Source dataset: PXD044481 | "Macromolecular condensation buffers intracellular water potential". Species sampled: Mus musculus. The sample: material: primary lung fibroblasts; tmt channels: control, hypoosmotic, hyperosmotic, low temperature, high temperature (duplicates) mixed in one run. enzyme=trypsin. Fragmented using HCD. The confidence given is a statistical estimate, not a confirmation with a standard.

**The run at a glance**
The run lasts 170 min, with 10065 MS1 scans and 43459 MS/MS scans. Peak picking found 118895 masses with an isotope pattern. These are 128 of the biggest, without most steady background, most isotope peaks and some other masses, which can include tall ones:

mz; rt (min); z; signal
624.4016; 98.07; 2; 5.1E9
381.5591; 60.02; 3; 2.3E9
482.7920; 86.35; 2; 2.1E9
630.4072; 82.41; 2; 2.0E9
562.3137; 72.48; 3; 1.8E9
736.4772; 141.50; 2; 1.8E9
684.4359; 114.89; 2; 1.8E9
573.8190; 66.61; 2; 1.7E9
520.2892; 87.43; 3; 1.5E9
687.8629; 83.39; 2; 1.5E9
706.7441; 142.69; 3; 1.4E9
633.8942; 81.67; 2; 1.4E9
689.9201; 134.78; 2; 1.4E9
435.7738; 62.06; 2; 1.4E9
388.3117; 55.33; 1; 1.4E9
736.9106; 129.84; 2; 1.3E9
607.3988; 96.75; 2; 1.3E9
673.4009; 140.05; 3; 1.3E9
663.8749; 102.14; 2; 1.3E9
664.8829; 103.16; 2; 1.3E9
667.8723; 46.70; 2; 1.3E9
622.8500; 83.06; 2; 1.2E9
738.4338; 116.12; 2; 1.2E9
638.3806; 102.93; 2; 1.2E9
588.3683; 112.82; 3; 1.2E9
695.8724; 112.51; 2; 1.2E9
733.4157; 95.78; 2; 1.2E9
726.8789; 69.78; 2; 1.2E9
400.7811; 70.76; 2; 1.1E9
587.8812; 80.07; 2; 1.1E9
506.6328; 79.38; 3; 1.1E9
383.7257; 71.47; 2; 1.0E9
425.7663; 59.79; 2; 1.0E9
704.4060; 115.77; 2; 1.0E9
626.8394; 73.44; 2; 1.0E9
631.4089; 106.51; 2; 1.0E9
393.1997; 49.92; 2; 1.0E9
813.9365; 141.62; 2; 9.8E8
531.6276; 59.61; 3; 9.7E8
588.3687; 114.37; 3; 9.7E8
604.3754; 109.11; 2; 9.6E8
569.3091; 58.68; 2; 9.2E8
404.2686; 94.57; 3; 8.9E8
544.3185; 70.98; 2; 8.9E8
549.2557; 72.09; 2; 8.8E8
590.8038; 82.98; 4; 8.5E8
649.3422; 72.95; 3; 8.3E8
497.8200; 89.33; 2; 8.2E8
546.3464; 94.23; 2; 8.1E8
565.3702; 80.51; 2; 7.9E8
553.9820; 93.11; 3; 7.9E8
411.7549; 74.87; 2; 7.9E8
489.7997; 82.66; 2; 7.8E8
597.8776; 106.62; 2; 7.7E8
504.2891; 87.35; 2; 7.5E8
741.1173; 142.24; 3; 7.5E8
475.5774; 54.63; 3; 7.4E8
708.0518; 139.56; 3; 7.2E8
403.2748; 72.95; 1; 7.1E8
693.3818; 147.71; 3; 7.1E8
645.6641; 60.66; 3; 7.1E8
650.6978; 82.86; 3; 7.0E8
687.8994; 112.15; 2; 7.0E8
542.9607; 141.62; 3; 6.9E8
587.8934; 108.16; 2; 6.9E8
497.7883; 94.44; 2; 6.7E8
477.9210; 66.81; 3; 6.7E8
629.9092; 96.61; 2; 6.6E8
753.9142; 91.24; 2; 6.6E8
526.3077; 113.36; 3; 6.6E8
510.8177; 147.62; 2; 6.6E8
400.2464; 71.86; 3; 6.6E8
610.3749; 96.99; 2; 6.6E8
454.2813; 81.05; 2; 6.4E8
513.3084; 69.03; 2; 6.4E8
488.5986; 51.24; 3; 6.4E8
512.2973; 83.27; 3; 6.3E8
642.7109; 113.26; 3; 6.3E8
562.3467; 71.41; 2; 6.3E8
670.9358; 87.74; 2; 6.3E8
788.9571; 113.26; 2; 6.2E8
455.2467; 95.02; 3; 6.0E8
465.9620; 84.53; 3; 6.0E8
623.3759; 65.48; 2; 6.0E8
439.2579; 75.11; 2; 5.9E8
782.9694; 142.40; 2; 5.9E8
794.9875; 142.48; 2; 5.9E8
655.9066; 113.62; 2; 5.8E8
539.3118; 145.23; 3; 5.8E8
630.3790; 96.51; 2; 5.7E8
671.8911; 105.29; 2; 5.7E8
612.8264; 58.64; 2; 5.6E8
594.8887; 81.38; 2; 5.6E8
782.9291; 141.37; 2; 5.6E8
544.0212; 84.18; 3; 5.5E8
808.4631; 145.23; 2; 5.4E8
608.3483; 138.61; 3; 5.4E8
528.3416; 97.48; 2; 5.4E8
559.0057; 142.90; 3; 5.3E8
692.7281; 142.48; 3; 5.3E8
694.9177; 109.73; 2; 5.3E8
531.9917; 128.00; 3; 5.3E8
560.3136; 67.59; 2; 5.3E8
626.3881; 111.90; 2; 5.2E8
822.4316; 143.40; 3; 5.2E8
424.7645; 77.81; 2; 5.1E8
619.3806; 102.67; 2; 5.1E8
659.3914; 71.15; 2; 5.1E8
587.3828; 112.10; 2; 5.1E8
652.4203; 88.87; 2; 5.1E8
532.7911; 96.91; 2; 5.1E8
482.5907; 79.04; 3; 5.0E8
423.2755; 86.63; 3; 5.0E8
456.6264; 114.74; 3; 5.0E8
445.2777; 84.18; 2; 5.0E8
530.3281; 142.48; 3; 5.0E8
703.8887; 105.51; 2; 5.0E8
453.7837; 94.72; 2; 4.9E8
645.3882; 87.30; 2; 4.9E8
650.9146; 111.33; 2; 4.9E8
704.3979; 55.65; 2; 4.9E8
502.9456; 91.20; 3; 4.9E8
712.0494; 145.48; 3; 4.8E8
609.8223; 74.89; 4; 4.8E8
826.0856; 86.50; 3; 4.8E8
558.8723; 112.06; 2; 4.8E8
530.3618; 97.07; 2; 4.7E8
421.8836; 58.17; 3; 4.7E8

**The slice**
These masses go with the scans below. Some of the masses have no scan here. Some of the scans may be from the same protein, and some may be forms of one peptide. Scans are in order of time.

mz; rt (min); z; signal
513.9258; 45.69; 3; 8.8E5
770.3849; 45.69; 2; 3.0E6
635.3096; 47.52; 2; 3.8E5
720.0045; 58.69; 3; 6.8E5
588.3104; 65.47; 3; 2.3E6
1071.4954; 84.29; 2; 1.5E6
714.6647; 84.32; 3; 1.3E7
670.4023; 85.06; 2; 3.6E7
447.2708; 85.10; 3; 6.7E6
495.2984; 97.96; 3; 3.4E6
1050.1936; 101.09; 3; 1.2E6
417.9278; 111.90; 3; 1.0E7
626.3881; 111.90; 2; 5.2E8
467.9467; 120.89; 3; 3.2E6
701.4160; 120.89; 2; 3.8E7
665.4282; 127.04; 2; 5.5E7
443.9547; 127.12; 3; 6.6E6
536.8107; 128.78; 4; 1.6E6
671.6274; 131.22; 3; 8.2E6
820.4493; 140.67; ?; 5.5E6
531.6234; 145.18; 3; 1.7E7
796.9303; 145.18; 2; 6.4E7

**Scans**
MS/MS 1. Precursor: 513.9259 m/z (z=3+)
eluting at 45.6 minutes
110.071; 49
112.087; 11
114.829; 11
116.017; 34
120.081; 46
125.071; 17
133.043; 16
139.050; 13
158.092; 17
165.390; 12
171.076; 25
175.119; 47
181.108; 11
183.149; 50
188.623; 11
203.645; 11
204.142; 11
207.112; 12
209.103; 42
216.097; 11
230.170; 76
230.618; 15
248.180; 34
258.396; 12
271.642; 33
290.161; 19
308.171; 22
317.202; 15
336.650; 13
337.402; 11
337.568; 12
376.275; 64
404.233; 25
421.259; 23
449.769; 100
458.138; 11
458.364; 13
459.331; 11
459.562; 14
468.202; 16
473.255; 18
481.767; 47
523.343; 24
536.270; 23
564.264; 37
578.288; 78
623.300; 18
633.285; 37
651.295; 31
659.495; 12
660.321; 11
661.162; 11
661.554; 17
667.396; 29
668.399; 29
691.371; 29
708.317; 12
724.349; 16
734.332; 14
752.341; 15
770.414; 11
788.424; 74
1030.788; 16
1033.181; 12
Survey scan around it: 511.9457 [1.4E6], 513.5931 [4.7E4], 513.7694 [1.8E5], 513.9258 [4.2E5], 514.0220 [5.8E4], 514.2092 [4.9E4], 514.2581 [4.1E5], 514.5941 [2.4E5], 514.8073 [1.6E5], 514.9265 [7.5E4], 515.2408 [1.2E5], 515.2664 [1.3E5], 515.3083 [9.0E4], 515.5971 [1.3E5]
Hits:
#1 (tmt)-SSC(cam)STPLSQTSR, probability 99%
Source protein: Eukaryotic translation initiation factor 4E transporter (Eif4enif1, Q9EST3)
Matched peaks: y5 at 578.288, intact tag at 230.170, y7 at 788.424, y1 at 175.119, b3 at 564.264, b4-H2O at 633.285, b4 at 651.295, y6 at 691.371, b2 at 404.233, a3 at 536.270, a4 at 623.300, y1-NH3 at 158.092, imm. C(cam) at 133.043, a5 at 724.349, b5 at 752.341, b1 at 317.202, b5-H2O at 734.332, y7-H2O at 770.414, imm. R-NH3 at 112.087

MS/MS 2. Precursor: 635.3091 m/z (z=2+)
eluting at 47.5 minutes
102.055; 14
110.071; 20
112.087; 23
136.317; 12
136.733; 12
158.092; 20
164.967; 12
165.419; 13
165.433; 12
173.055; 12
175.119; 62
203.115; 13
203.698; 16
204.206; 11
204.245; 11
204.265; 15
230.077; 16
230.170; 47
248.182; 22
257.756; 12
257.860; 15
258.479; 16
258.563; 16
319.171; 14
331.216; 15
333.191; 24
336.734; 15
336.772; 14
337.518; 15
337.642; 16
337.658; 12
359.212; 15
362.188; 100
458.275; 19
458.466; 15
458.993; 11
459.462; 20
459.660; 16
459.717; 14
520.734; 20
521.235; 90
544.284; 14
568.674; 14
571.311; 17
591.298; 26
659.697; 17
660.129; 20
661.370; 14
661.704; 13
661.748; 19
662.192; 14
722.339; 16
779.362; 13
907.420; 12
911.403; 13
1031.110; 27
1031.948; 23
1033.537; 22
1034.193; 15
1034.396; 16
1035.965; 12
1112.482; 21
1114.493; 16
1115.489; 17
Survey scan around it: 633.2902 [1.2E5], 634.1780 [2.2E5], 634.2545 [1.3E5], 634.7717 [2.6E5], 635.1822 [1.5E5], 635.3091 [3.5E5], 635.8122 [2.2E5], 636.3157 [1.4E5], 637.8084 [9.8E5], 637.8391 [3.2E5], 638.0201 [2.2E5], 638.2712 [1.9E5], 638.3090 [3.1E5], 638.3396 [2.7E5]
Hits:
#1 (tmt)-ETMMGQTSR, probability 98%
Source protein: Exostosin-1 (Ext1, P97464)
Matched peaks: y1 at 175.119, intact tag at 230.170, b3 at 591.298, imm. R-NH3 at 112.087, y1-NH3 at 158.092, b4 at 722.339, b1 at 359.212, a1 at 331.216, imm. E at 102.055, b5 at 779.362, y8 at 911.403, b6 at 907.420

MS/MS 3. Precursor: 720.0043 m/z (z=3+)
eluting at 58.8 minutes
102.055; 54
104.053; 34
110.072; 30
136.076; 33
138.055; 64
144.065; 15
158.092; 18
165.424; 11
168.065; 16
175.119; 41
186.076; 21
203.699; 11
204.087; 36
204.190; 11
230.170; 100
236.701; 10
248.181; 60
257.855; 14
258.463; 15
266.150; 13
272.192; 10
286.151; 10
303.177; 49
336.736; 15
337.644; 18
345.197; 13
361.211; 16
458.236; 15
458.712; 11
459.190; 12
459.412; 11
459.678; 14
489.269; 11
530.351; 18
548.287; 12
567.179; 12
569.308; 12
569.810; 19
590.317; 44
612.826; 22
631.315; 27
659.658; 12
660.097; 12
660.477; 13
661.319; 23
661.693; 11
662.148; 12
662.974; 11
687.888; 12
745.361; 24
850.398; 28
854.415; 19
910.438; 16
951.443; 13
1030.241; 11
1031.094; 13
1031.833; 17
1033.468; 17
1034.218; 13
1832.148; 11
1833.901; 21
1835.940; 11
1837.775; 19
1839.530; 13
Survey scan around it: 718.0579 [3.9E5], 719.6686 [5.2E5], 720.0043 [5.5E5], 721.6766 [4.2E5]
Hits:
#1 (tmt)-MAGTMETSEM(ox)VNGAAEQR, probability 90%
Source protein: Spectrin beta chain, non-erythrocytic 1 (Sptbn1, Q62261)
Matched peaks: intact tag at 230.170, imm. E at 102.055, y2 at 303.177, b4 at 590.317, y1 at 175.119, imm. M at 104.053, b6 at 850.398, y6 at 631.315, y7 at 745.361, y1-NH3 at 158.092, b1 at 361.211, b7 at 951.443, b3 at 489.269, y2-NH3 at 286.151

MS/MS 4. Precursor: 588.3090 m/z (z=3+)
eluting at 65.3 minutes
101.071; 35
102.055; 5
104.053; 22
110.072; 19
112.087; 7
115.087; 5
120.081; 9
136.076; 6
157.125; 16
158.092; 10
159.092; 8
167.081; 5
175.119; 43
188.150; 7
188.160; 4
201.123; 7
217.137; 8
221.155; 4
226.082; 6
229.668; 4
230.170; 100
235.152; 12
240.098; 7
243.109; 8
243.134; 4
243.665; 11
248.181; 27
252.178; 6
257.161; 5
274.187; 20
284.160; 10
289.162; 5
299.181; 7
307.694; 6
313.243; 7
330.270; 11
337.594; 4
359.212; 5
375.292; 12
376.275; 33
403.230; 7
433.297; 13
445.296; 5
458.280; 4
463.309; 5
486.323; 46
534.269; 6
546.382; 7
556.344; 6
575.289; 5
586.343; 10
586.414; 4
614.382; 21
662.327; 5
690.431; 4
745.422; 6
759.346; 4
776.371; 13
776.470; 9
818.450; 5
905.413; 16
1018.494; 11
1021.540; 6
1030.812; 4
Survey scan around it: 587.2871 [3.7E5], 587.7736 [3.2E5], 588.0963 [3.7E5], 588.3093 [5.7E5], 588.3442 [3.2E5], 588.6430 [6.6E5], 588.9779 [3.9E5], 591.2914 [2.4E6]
Hits:
#1 K(tmt)QQMLENQMEVR, probability 98%
Source protein: Spectrin beta chain, non-erythrocytic 1 (Sptbn1, Q62261)
Matched peaks: intact tag at 230.170, b2 at 486.323, y1 at 175.119, imm. Q at 101.071, imm. M at 104.053, b3 at 614.382, y2 at 274.187, y7 at 905.413, y6 at 776.371, b2-NH3^2 at 235.152, a1 at 330.270, b2^2 at 243.665, y8 at 1018.494, y1-NH3 at 158.092, b3-NH3^2 at 299.181, imm. R-NH3 at 112.087, y3 at 403.230, y4 at 534.269, b4 at 745.422, b3^2 at 307.694, y5 at 662.327, imm. E at 102.055, y2-NH3 at 257.161, y6-NH3 at 759.346

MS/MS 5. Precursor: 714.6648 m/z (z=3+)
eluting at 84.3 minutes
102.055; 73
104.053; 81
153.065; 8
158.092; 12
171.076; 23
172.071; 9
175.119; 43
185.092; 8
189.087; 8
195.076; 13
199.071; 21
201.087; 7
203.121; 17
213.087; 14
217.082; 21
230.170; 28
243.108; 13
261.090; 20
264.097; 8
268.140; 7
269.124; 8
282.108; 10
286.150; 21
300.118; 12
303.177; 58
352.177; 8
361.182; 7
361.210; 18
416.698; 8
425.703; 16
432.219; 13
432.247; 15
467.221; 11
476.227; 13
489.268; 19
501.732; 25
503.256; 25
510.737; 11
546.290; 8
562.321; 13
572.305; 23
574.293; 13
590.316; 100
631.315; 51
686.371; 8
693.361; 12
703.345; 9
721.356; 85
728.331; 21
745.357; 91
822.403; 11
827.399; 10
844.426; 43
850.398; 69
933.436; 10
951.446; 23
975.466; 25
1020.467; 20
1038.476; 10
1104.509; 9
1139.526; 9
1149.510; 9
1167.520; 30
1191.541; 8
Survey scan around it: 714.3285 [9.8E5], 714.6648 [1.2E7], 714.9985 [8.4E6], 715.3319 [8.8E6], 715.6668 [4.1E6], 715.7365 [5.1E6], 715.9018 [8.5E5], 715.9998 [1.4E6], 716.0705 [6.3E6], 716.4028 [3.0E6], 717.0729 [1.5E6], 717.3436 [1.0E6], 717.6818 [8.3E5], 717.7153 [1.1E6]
Compared with scan 3, the neutral mass is about 16.02 Da lighter. The peaks in common include that scan's b3, b4, b6, b7, y1, y2, y6 and y7.
Hits:
#1 (tmt)-MAGTMETSEMVNGAAEQR, probability 99%
Source protein: Spectrin beta chain, non-erythrocytic 1 (Sptbn1, Q62261)
Matched peaks: b4 at 590.316, y7 at 745.357, b5 at 721.356, imm. M at 104.053, imm. E at 102.055, b6 at 850.398, y2 at 303.177, y6 at 631.315, y8 at 844.426, y1 at 175.119, b9 at 1167.520, intact tag at 230.170, y4 at 503.256, y9 at 975.466, b7 at 951.446, b4-H2O at 572.305, int TS-H2O at 171.076, y7-NH3 at 728.331, y2-NH3 at 286.150, int SE-H2O at 199.071, int SE at 217.082, int ME at 261.090, b8-H2O at 1020.467, b3 at 489.268, b1 at 361.210, b2 at 432.247, y3 at 432.219, y5 at 574.293, int NGA at 243.108, a4 at 562.321, a5 at 693.361, y1-NH3 at 158.092, a6 at 822.403, b7-H2O at 933.436, b8 at 1038.476, y8-NH3 at 827.399, b9-H2O at 1149.510, int NG at 172.071, b5-H2O at 703.345, a9 at 1139.526, y10 at 1104.509, int TS at 189.087, y11 at 1191.541, int AE at 201.087

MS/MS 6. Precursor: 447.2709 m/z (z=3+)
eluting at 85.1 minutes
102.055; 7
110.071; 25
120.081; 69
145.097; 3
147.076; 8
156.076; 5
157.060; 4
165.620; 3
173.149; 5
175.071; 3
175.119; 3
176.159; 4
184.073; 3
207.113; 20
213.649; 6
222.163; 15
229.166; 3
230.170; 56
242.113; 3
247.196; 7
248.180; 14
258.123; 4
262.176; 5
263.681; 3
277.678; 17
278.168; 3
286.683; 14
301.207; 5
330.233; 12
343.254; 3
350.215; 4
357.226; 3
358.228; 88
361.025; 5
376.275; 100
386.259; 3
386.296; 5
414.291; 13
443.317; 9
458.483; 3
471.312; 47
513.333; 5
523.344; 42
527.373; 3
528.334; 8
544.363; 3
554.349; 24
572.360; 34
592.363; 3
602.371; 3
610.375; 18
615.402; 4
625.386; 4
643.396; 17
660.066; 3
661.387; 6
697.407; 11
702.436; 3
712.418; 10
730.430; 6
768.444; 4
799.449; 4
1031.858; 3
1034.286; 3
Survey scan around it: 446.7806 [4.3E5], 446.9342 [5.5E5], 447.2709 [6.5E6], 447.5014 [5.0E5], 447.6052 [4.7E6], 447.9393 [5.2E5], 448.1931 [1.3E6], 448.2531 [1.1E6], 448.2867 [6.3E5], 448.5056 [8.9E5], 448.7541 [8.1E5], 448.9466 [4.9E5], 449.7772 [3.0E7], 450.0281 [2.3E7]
Hits:
#1 (tmt)-QITASSFK(tmt), probability 99%
Source protein: Coagulation factor V (F5, O88783)
Matched peaks: y1 at 376.275, b1 at 358.228, imm. F at 120.081, intact tag at 230.170, b2 at 471.312, y2 at 523.344, b3 at 572.360, b3-H2O at 554.349, y3 at 610.375, b4 at 643.396, a1 at 330.233, y4 at 697.407, b5-H2O at 712.418, a2 at 443.317, int SS-CO at 147.076, b5 at 730.430, y2^2 at 262.176, int SS-H2O at 157.060, b6-H2O at 799.449, b4-H2O at 625.386, y5 at 768.444, a4 at 615.402, a3 at 544.363, int SS at 175.071, y3-H2O at 592.363, a5 at 702.436

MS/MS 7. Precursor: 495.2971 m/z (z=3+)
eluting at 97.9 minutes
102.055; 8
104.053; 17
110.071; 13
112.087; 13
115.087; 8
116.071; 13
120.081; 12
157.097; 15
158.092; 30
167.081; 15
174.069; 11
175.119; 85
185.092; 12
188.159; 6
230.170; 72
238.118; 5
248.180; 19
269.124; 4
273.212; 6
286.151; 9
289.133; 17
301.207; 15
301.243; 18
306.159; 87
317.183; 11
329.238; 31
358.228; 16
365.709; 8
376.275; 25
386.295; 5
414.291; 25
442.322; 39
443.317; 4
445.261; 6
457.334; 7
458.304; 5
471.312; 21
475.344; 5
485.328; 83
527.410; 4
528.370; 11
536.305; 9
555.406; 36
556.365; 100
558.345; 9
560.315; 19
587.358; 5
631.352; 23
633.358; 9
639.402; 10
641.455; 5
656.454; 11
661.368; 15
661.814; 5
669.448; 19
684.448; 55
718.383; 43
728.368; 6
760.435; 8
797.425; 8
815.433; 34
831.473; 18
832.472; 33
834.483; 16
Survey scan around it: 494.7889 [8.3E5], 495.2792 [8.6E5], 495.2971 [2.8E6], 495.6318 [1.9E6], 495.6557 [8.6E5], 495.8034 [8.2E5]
Hits:
#1 (tmt)-ALAALPSAGSLQR, probability 99%
Source protein: Protein scribble homolog (Scrib, Q80U72)
Matched peaks: b4 at 556.365, y1 at 175.119, b3 at 485.328, intact tag at 230.170, y7 at 718.383, y8 at 815.433, y1-NH3 at 158.092, b2 at 414.291, y6 at 631.352, y5 at 560.315, b5 at 669.448, b1 at 301.207, imm. R-NH3 at 112.087, a4 at 528.370, y2-NH3 at 286.151, y8-H2O at 797.425, a3 at 457.334, a1 at 273.212, a5 at 641.455, a2 at 386.295

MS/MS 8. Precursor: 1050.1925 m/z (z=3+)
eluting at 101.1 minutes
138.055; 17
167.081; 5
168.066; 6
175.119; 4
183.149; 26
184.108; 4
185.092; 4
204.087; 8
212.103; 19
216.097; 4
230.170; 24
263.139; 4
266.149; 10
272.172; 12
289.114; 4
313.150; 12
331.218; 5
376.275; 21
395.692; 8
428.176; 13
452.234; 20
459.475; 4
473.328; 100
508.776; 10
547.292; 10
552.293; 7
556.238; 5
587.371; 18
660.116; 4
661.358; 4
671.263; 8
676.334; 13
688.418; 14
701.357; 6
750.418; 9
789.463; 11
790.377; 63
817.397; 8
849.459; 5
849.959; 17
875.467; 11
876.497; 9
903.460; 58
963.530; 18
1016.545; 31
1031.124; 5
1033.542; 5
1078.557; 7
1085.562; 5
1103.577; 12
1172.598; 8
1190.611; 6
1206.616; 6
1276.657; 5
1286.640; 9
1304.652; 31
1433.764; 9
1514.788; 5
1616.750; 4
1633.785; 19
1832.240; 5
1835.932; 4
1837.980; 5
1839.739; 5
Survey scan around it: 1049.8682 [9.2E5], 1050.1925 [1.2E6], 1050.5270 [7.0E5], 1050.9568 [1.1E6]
Hits:
#1 (tmt)-TSEENLLSSNPIPNTDQDSSTTNPK(tmt) selected as M+1, probability 99%
Source protein: Eukaryotic translation initiation factor 4E transporter (Eif4enif1, Q9EST3)
Matched peaks: y2 at 473.328, b5 at 790.377, b6 at 903.460, b10 at 1304.652, b7 at 1016.545, intact tag at 230.170, y1 at 376.275, int NP at 212.103, y13 at 1633.785, y3 at 587.371, y7 at 963.530, y4 at 688.418, b4 at 676.334, int PNTD at 428.176, int PNT at 313.150, b8 at 1103.577, y5 at 789.463, a6 at 875.467, b3 at 547.292, y6 at 876.497, b10-H2O at 1286.640, b9-H2O at 1172.598, int PNTDQD at 671.263, y13^2 at 817.397, y8 at 1078.557, y9 at 1206.616, b9 at 1190.611, a10 at 1276.657, int PNTDQ at 556.238, b12 at 1514.788, b8-H2O at 1085.562, b1 at 331.218, y13-NH3 at 1616.750, int NT at 216.097, int NP-CO at 184.108, int SSN at 289.114

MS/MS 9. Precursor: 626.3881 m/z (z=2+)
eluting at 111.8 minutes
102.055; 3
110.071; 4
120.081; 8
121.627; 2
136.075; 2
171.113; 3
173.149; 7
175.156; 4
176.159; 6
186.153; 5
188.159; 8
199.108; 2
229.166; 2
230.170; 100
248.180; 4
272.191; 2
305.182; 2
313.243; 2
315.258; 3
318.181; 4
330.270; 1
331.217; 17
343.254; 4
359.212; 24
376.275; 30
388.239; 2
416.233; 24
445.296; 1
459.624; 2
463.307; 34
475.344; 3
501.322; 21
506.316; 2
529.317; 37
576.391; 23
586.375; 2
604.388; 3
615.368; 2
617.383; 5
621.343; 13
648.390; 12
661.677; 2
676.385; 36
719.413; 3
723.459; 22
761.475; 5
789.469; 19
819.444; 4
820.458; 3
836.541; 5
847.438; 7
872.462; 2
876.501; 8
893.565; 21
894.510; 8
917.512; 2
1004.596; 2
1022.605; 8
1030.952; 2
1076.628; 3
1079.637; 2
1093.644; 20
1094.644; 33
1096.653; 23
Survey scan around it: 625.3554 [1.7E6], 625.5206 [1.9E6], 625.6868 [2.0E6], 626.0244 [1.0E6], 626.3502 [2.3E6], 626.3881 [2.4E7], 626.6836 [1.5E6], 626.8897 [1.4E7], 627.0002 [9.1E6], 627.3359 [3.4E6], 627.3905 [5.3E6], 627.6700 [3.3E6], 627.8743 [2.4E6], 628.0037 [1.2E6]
Hits:
#1 (tmt)-EGLFLSK(tmt), probability 50%
#2 (tmt)-EGIFISK(tmt), probability 50%
Source protein: Protein scribble homolog (Scrib, Q80U72)
Matched peaks, taking the likeliest candidate: intact tag at 230.170, b3 at 529.317, b4 at 676.385, y2 at 463.307, y1 at 376.275, b1 at 359.212, b2 at 416.233, y3 at 576.391, y4 at 723.459, a3 at 501.322, y6 at 893.565, b5 at 789.469, a1 at 331.217, a4 at 648.390, imm. F at 120.081, b6 at 876.501, parent-H2O^2 at 617.383, a5 at 761.475, y5 at 836.541, int GLF at 318.181, int GL at 171.113, imm. E at 102.055, a2 at 388.239, y2-H2O at 445.296

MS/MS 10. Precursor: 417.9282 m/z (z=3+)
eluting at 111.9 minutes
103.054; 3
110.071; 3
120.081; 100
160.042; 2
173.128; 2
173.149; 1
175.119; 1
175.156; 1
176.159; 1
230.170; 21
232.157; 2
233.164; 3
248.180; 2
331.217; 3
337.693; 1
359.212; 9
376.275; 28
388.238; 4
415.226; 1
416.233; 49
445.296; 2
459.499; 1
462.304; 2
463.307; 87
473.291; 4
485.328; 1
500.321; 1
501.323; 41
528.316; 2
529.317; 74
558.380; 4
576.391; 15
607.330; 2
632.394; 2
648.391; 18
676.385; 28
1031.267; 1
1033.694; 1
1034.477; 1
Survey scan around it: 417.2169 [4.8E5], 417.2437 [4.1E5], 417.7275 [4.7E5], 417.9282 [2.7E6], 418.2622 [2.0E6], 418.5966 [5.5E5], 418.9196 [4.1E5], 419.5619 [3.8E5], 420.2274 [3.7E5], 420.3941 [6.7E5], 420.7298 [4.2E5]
Hits:
#1 (tmt)-EGLFLSK(tmt), probability 50%
#2 (tmt)-EGIFISK(tmt), probability 50%
Source protein: Protein scribble homolog (Scrib, Q80U72)
Matched peaks, taking the likeliest candidate: imm. F at 120.081, y2 at 463.307, b3 at 529.317, b2 at 416.233, a3 at 501.323, b4 at 676.385, y1 at 376.275, intact tag at 230.170, a4 at 648.391, y3 at 576.391, b1 at 359.212, y3-H2O at 558.380, a2 at 388.238, a1 at 331.217, y2-H2O at 445.296, y2^2 at 232.157

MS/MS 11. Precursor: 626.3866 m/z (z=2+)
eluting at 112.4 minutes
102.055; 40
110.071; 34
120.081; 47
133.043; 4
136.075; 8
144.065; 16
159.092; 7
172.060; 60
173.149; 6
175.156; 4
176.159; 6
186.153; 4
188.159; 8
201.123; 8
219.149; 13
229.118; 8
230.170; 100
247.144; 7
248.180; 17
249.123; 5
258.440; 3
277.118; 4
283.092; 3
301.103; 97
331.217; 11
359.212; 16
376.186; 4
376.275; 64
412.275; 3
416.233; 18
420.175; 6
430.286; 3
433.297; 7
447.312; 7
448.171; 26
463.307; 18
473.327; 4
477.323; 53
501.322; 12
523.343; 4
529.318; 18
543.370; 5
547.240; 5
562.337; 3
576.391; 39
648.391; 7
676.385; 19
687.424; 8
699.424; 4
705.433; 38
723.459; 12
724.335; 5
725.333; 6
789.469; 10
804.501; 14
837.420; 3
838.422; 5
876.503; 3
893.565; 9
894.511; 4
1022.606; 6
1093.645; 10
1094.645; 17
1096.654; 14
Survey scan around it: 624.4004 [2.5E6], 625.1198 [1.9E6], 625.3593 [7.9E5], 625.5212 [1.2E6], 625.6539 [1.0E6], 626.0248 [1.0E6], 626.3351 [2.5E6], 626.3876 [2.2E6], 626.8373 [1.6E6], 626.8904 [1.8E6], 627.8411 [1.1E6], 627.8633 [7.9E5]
Hits:
#1 (tmt)-EGLFLSK(tmt), probability 50%
#2 (tmt)-EGIFISK(tmt), probability 50%
Source protein: Protein scribble homolog (Scrib, Q80U72)
Matched peaks, taking the likeliest candidate: intact tag at 230.170, y1 at 376.275, imm. F at 120.081, imm. E at 102.055, y3 at 576.391, b4 at 676.385, b2 at 416.233, y2 at 463.307, b3 at 529.318, b1 at 359.212, a3 at 501.322, y4 at 723.459, a1 at 331.217, b5 at 789.469, y6 at 893.565, a4 at 648.391, b6 at 876.503

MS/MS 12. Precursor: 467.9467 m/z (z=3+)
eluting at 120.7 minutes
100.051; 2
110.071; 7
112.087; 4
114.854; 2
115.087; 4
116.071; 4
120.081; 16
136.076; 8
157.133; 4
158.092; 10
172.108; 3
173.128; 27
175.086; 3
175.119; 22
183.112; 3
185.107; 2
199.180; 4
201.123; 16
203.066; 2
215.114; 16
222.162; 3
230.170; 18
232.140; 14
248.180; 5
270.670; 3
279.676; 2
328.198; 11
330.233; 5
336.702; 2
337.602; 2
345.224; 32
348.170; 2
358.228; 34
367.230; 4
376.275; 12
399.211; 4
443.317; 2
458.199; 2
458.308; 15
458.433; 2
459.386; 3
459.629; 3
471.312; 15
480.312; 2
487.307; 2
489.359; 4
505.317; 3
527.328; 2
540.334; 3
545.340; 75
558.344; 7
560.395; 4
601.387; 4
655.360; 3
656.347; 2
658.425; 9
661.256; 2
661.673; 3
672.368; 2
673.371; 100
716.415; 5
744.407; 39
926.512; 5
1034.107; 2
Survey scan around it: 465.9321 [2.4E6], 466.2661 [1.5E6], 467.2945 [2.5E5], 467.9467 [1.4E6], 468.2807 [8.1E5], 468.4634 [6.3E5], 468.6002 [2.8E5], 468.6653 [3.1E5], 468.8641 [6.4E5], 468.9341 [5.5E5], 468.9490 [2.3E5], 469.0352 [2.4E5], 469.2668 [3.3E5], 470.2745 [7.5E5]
Hits:
#1 (tmt)-QLSDAISIIGR, probability 99%
Source protein: Exportin-2 (Cse1l, Q9ERK4)
Matched peaks: b4 at 673.371, y5 at 545.340, b5 at 744.407, b1 at 358.228, y3 at 345.224, int LS-CO at 173.128, y1 at 175.119, intact tag at 230.170, int LS at 201.123, y2-NH3 at 215.114, b2 at 471.312, y4 at 458.308, y2 at 232.140, y3-NH3 at 328.198, y1-NH3 at 158.092, y6 at 658.425, b3 at 558.344, b7-H2O at 926.512, a1 at 330.233, a5 at 716.415, imm. R-NH3 at 112.087, b3-H2O at 540.334, b4-H2O at 655.360, int LS-H2O at 183.112, a2 at 443.317, y5-H2O at 527.328, int SD at 203.066, b4-NH3 at 656.347

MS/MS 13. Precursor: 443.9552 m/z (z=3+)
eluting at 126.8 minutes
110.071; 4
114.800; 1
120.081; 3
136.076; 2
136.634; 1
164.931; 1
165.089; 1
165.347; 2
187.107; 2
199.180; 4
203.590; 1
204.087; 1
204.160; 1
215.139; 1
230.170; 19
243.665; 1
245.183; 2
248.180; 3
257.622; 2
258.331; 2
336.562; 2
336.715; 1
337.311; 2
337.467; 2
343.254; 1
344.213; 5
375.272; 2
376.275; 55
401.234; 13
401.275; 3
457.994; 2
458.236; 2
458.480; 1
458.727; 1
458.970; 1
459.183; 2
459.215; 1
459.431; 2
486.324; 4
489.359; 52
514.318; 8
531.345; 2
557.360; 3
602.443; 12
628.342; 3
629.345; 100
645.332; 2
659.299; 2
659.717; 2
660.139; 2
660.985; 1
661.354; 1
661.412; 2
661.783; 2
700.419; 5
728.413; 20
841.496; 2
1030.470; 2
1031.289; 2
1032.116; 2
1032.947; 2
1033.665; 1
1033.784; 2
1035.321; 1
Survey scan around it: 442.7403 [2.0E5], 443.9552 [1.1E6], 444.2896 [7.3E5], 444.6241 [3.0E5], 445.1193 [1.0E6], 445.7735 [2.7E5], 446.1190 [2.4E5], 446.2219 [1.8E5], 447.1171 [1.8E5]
Hits:
#1 (tmt)-NGLDVLLK(tmt), probability 99%
Source protein: Mitochondrial 2-oxoglutarate/malate carrier protein (Slc25a11, Q9CR62)
Matched peaks: b4 at 629.345, y1 at 376.275, y2 at 489.359, b5 at 728.413, intact tag at 230.170, b2 at 401.234, y3 at 602.443, b3 at 514.318, a5 at 700.419, b1 at 344.213, a3 at 486.324, b6 at 841.496, y2^2 at 245.183

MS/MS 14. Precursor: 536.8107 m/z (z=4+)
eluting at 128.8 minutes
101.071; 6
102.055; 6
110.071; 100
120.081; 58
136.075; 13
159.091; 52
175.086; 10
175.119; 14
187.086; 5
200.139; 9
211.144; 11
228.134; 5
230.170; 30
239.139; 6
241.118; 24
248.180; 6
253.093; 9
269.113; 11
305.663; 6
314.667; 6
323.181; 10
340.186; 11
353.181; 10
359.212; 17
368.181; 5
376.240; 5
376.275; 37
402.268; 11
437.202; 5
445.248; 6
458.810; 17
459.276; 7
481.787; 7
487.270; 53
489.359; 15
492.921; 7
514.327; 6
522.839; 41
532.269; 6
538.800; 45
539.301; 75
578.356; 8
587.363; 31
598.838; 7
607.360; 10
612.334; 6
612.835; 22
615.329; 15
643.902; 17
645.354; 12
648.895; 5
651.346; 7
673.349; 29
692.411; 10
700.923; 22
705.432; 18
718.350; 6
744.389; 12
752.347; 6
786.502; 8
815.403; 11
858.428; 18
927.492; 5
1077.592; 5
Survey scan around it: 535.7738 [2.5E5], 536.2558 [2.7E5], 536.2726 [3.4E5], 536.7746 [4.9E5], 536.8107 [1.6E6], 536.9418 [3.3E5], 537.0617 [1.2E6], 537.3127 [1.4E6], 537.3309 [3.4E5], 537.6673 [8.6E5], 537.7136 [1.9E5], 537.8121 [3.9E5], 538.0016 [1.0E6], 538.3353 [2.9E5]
Hits:
#1 (tmt)-EQWANLEQLSAIRK(tmt), probability 95%
Source protein: Spectrin beta chain, non-erythrocytic 1 (Sptbn1, Q62261)
Matched peaks: b2 at 487.270, imm. W at 159.091, y7^2 at 522.839, y1 at 376.275, y8^2 at 587.363, intact tag at 230.170, b3 at 673.349, y10^2 at 700.923, b5 at 858.428, y9^2 at 643.902, b1 at 359.212, y6^2 at 458.810, b4 at 744.389, a3 at 645.354, y5^2 at 402.268, y10-NH3^2 at 692.411, y8-H2O^2 at 578.356, y5-NH3 at 786.502, a2 at 459.276, imm. E at 102.055, y7-NH3^2 at 514.327, imm. Q at 101.071

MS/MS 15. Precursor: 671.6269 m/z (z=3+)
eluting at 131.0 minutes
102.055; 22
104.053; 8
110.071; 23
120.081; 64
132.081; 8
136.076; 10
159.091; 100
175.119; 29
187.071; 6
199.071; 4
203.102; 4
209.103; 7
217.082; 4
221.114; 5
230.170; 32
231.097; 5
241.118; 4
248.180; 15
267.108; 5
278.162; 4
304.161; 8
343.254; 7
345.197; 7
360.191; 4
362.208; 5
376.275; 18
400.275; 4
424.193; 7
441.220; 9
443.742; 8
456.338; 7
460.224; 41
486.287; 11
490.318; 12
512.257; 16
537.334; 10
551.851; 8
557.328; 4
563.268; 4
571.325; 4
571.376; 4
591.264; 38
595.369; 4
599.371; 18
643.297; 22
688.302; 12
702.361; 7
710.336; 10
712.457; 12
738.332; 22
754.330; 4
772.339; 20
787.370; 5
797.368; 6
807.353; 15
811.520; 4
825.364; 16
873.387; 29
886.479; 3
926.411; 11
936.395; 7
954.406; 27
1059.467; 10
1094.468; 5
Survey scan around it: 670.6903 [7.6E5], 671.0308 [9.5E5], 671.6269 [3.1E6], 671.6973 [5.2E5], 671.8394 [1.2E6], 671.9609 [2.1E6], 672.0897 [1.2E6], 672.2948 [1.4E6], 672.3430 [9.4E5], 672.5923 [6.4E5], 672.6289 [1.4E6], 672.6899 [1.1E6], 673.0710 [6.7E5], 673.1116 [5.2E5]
Hits:
#1 (tmt)-DDMFSEWTEMAHER, probability 99%
Source protein: Protein wntless homolog (Wls, Q6DID7)
Matched peaks: imm. W at 159.091, imm. F at 120.081, b2 at 460.224, b3 at 591.264, intact tag at 230.170, y1 at 175.119, y7 at 873.387, b6 at 954.406, imm. H at 110.071, imm. E at 102.055, b4 at 738.332, y5 at 643.297, y6 at 772.339, b5 at 825.364, y4 at 512.257, b5-H2O at 807.353, a6 at 926.411, a4 at 710.336, y8 at 1059.467, y3 at 441.220, y2 at 304.161, imm. M at 104.053, int AH at 209.103, y3-NH3 at 424.193, b6-H2O at 936.395, b1 at 345.197, a5 at 797.368, int HE at 267.108, int TE at 231.097, y3^2 at 221.114, int SE at 217.082, int TE-CO at 203.102, int SE-H2O at 199.071, y6-H2O at 754.330, a3 at 563.268

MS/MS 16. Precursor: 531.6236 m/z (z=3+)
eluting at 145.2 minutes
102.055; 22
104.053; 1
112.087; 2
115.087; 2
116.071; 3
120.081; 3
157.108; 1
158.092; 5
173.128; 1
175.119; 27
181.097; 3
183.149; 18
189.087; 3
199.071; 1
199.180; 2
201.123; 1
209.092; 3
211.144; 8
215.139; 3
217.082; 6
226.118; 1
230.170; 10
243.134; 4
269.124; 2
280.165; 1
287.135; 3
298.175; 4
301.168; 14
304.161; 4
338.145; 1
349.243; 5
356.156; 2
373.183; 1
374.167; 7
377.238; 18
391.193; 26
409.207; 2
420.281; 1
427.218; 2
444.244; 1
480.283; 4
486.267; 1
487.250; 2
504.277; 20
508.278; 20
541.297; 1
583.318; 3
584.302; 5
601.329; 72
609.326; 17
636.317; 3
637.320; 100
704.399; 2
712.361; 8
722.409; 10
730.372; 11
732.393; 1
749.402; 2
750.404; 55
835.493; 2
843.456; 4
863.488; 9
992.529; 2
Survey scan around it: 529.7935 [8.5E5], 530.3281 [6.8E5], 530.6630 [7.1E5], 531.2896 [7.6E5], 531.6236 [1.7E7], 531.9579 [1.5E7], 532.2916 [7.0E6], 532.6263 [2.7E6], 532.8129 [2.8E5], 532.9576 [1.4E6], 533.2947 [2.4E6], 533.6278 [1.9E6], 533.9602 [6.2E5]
Hits:
#1 (tmt)-FMELLEPLSER, probability 99%
Source protein: Spectrin beta chain, non-erythrocytic 1 (Sptbn1, Q62261)
Matched peaks: b3 at 637.320, y5 at 601.329, b4 at 750.404, y1 at 175.119, y3 at 391.193, imm. E at 102.055, y4 at 504.277, b2 at 508.278, int PL-CO at 183.149, b1 at 377.238, a3 at 609.326, y5^2 at 301.168, y6 at 730.372, a4 at 722.409, intact tag at 230.170, b5 at 863.488, int PL at 211.144, y6-H2O at 712.361, y3-NH3 at 374.167, int SE at 217.082, a1 at 349.243, y5-NH3 at 584.302, y1-NH3 at 158.092, y7 at 843.456, y2 at 304.161, int PLS at 298.175, a2 at 480.283, int EL at 243.134, int SE-CO at 189.087, int EL-CO at 215.139, y5-H2O at 583.318, imm. F at 120.081, y2-NH3 at 287.135, a5 at 835.493, b6 at 992.529, imm. R-NH3 at 112.087, int EPLS at 427.218, y4-NH3 at 487.250, int LS at 201.123, imm. M at 104.053, int LS-CO at 173.128, int PLS-H2O at 280.165, y3-H2O at 373.183, int SE-H2O at 199.071, y1-H2O at 157.108, y4-H2O at 486.267, b4-H2O at 732.393

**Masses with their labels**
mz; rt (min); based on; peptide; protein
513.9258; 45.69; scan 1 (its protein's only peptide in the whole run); (tmt)-SSC(cam)STPLSQTSR; Eif4enif1 (rests on one peptide)
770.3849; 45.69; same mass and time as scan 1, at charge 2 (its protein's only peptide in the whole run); (tmt)-SSC(cam)STPLSQTSR; Eif4enif1 (rests on one peptide)
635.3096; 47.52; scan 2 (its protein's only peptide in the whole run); (tmt)-ETMMGQTSR; Ext1 (rests on one peptide)
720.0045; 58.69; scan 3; (tmt)-MAGTMETSEM(ox)VNGAAEQR; Sptbn1
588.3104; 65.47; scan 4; K(tmt)QQMLENQMEVR; Sptbn1
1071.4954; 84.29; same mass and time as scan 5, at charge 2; (tmt)-MAGTMETSEMVNGAAEQR; Sptbn1
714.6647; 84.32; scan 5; (tmt)-MAGTMETSEMVNGAAEQR; Sptbn1
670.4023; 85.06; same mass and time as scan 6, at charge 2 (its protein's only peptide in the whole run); (tmt)-QITASSFK(tmt); F5 (rests on one peptide)
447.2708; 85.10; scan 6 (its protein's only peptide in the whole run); (tmt)-QITASSFK(tmt); F5 (rests on one peptide)
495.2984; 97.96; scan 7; (tmt)-ALAALPSAGSLQR; Scrib
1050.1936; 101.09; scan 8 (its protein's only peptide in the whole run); (tmt)-TSEENLLSSNPIPNTDQDSSTTNPK(tmt) selected as M+1; Eif4enif1 (rests on one peptide)
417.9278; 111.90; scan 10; (tmt)-EGLFLSK(tmt) (I or L uncertain); Scrib
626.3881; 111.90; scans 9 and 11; (tmt)-EGLFLSK(tmt) (I or L uncertain); Scrib
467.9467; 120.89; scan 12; (tmt)-QLSDAISIIGR; Cse1l
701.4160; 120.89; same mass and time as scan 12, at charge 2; (tmt)-QLSDAISIIGR; Cse1l
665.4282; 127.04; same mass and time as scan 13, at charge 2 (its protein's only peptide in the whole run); (tmt)-NGLDVLLK(tmt); Slc25a11 (rests on one peptide)
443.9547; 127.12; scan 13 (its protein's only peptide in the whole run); (tmt)-NGLDVLLK(tmt); Slc25a11 (rests on one peptide)
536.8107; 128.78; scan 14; (tmt)-EQWANLEQLSAIRK(tmt); Sptbn1
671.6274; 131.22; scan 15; (tmt)-DDMFSEWTEMAHER; Wls
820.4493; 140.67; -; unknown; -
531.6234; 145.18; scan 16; (tmt)-FMELLEPLSER; Sptbn1
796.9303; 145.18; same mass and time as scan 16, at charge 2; (tmt)-FMELLEPLSER; Sptbn1

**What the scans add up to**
- Scans 1 and 8: 2 peptides of Eukaryotic translation initiation factor 4E transporter (Eif4enif1, Q9EST3). These scans cover residues 732-756 and 763-774 of its 983 residues.
- Scans 3, 4, 5, 14 and 16: 4 peptides of Spectrin beta chain, non-erythrocytic 1 (Sptbn1, Q62261). These scans cover residues 724-737, 1421-1432, 1467-1477 and 2140-2157 of its 2363 residues.
- Scans 7, 9, 10 and 11: 2 peptides of Protein scribble homolog (Scrib, Q80U72). These scans cover residues 1118-1124 and 1256-1268 of its 1665 residues.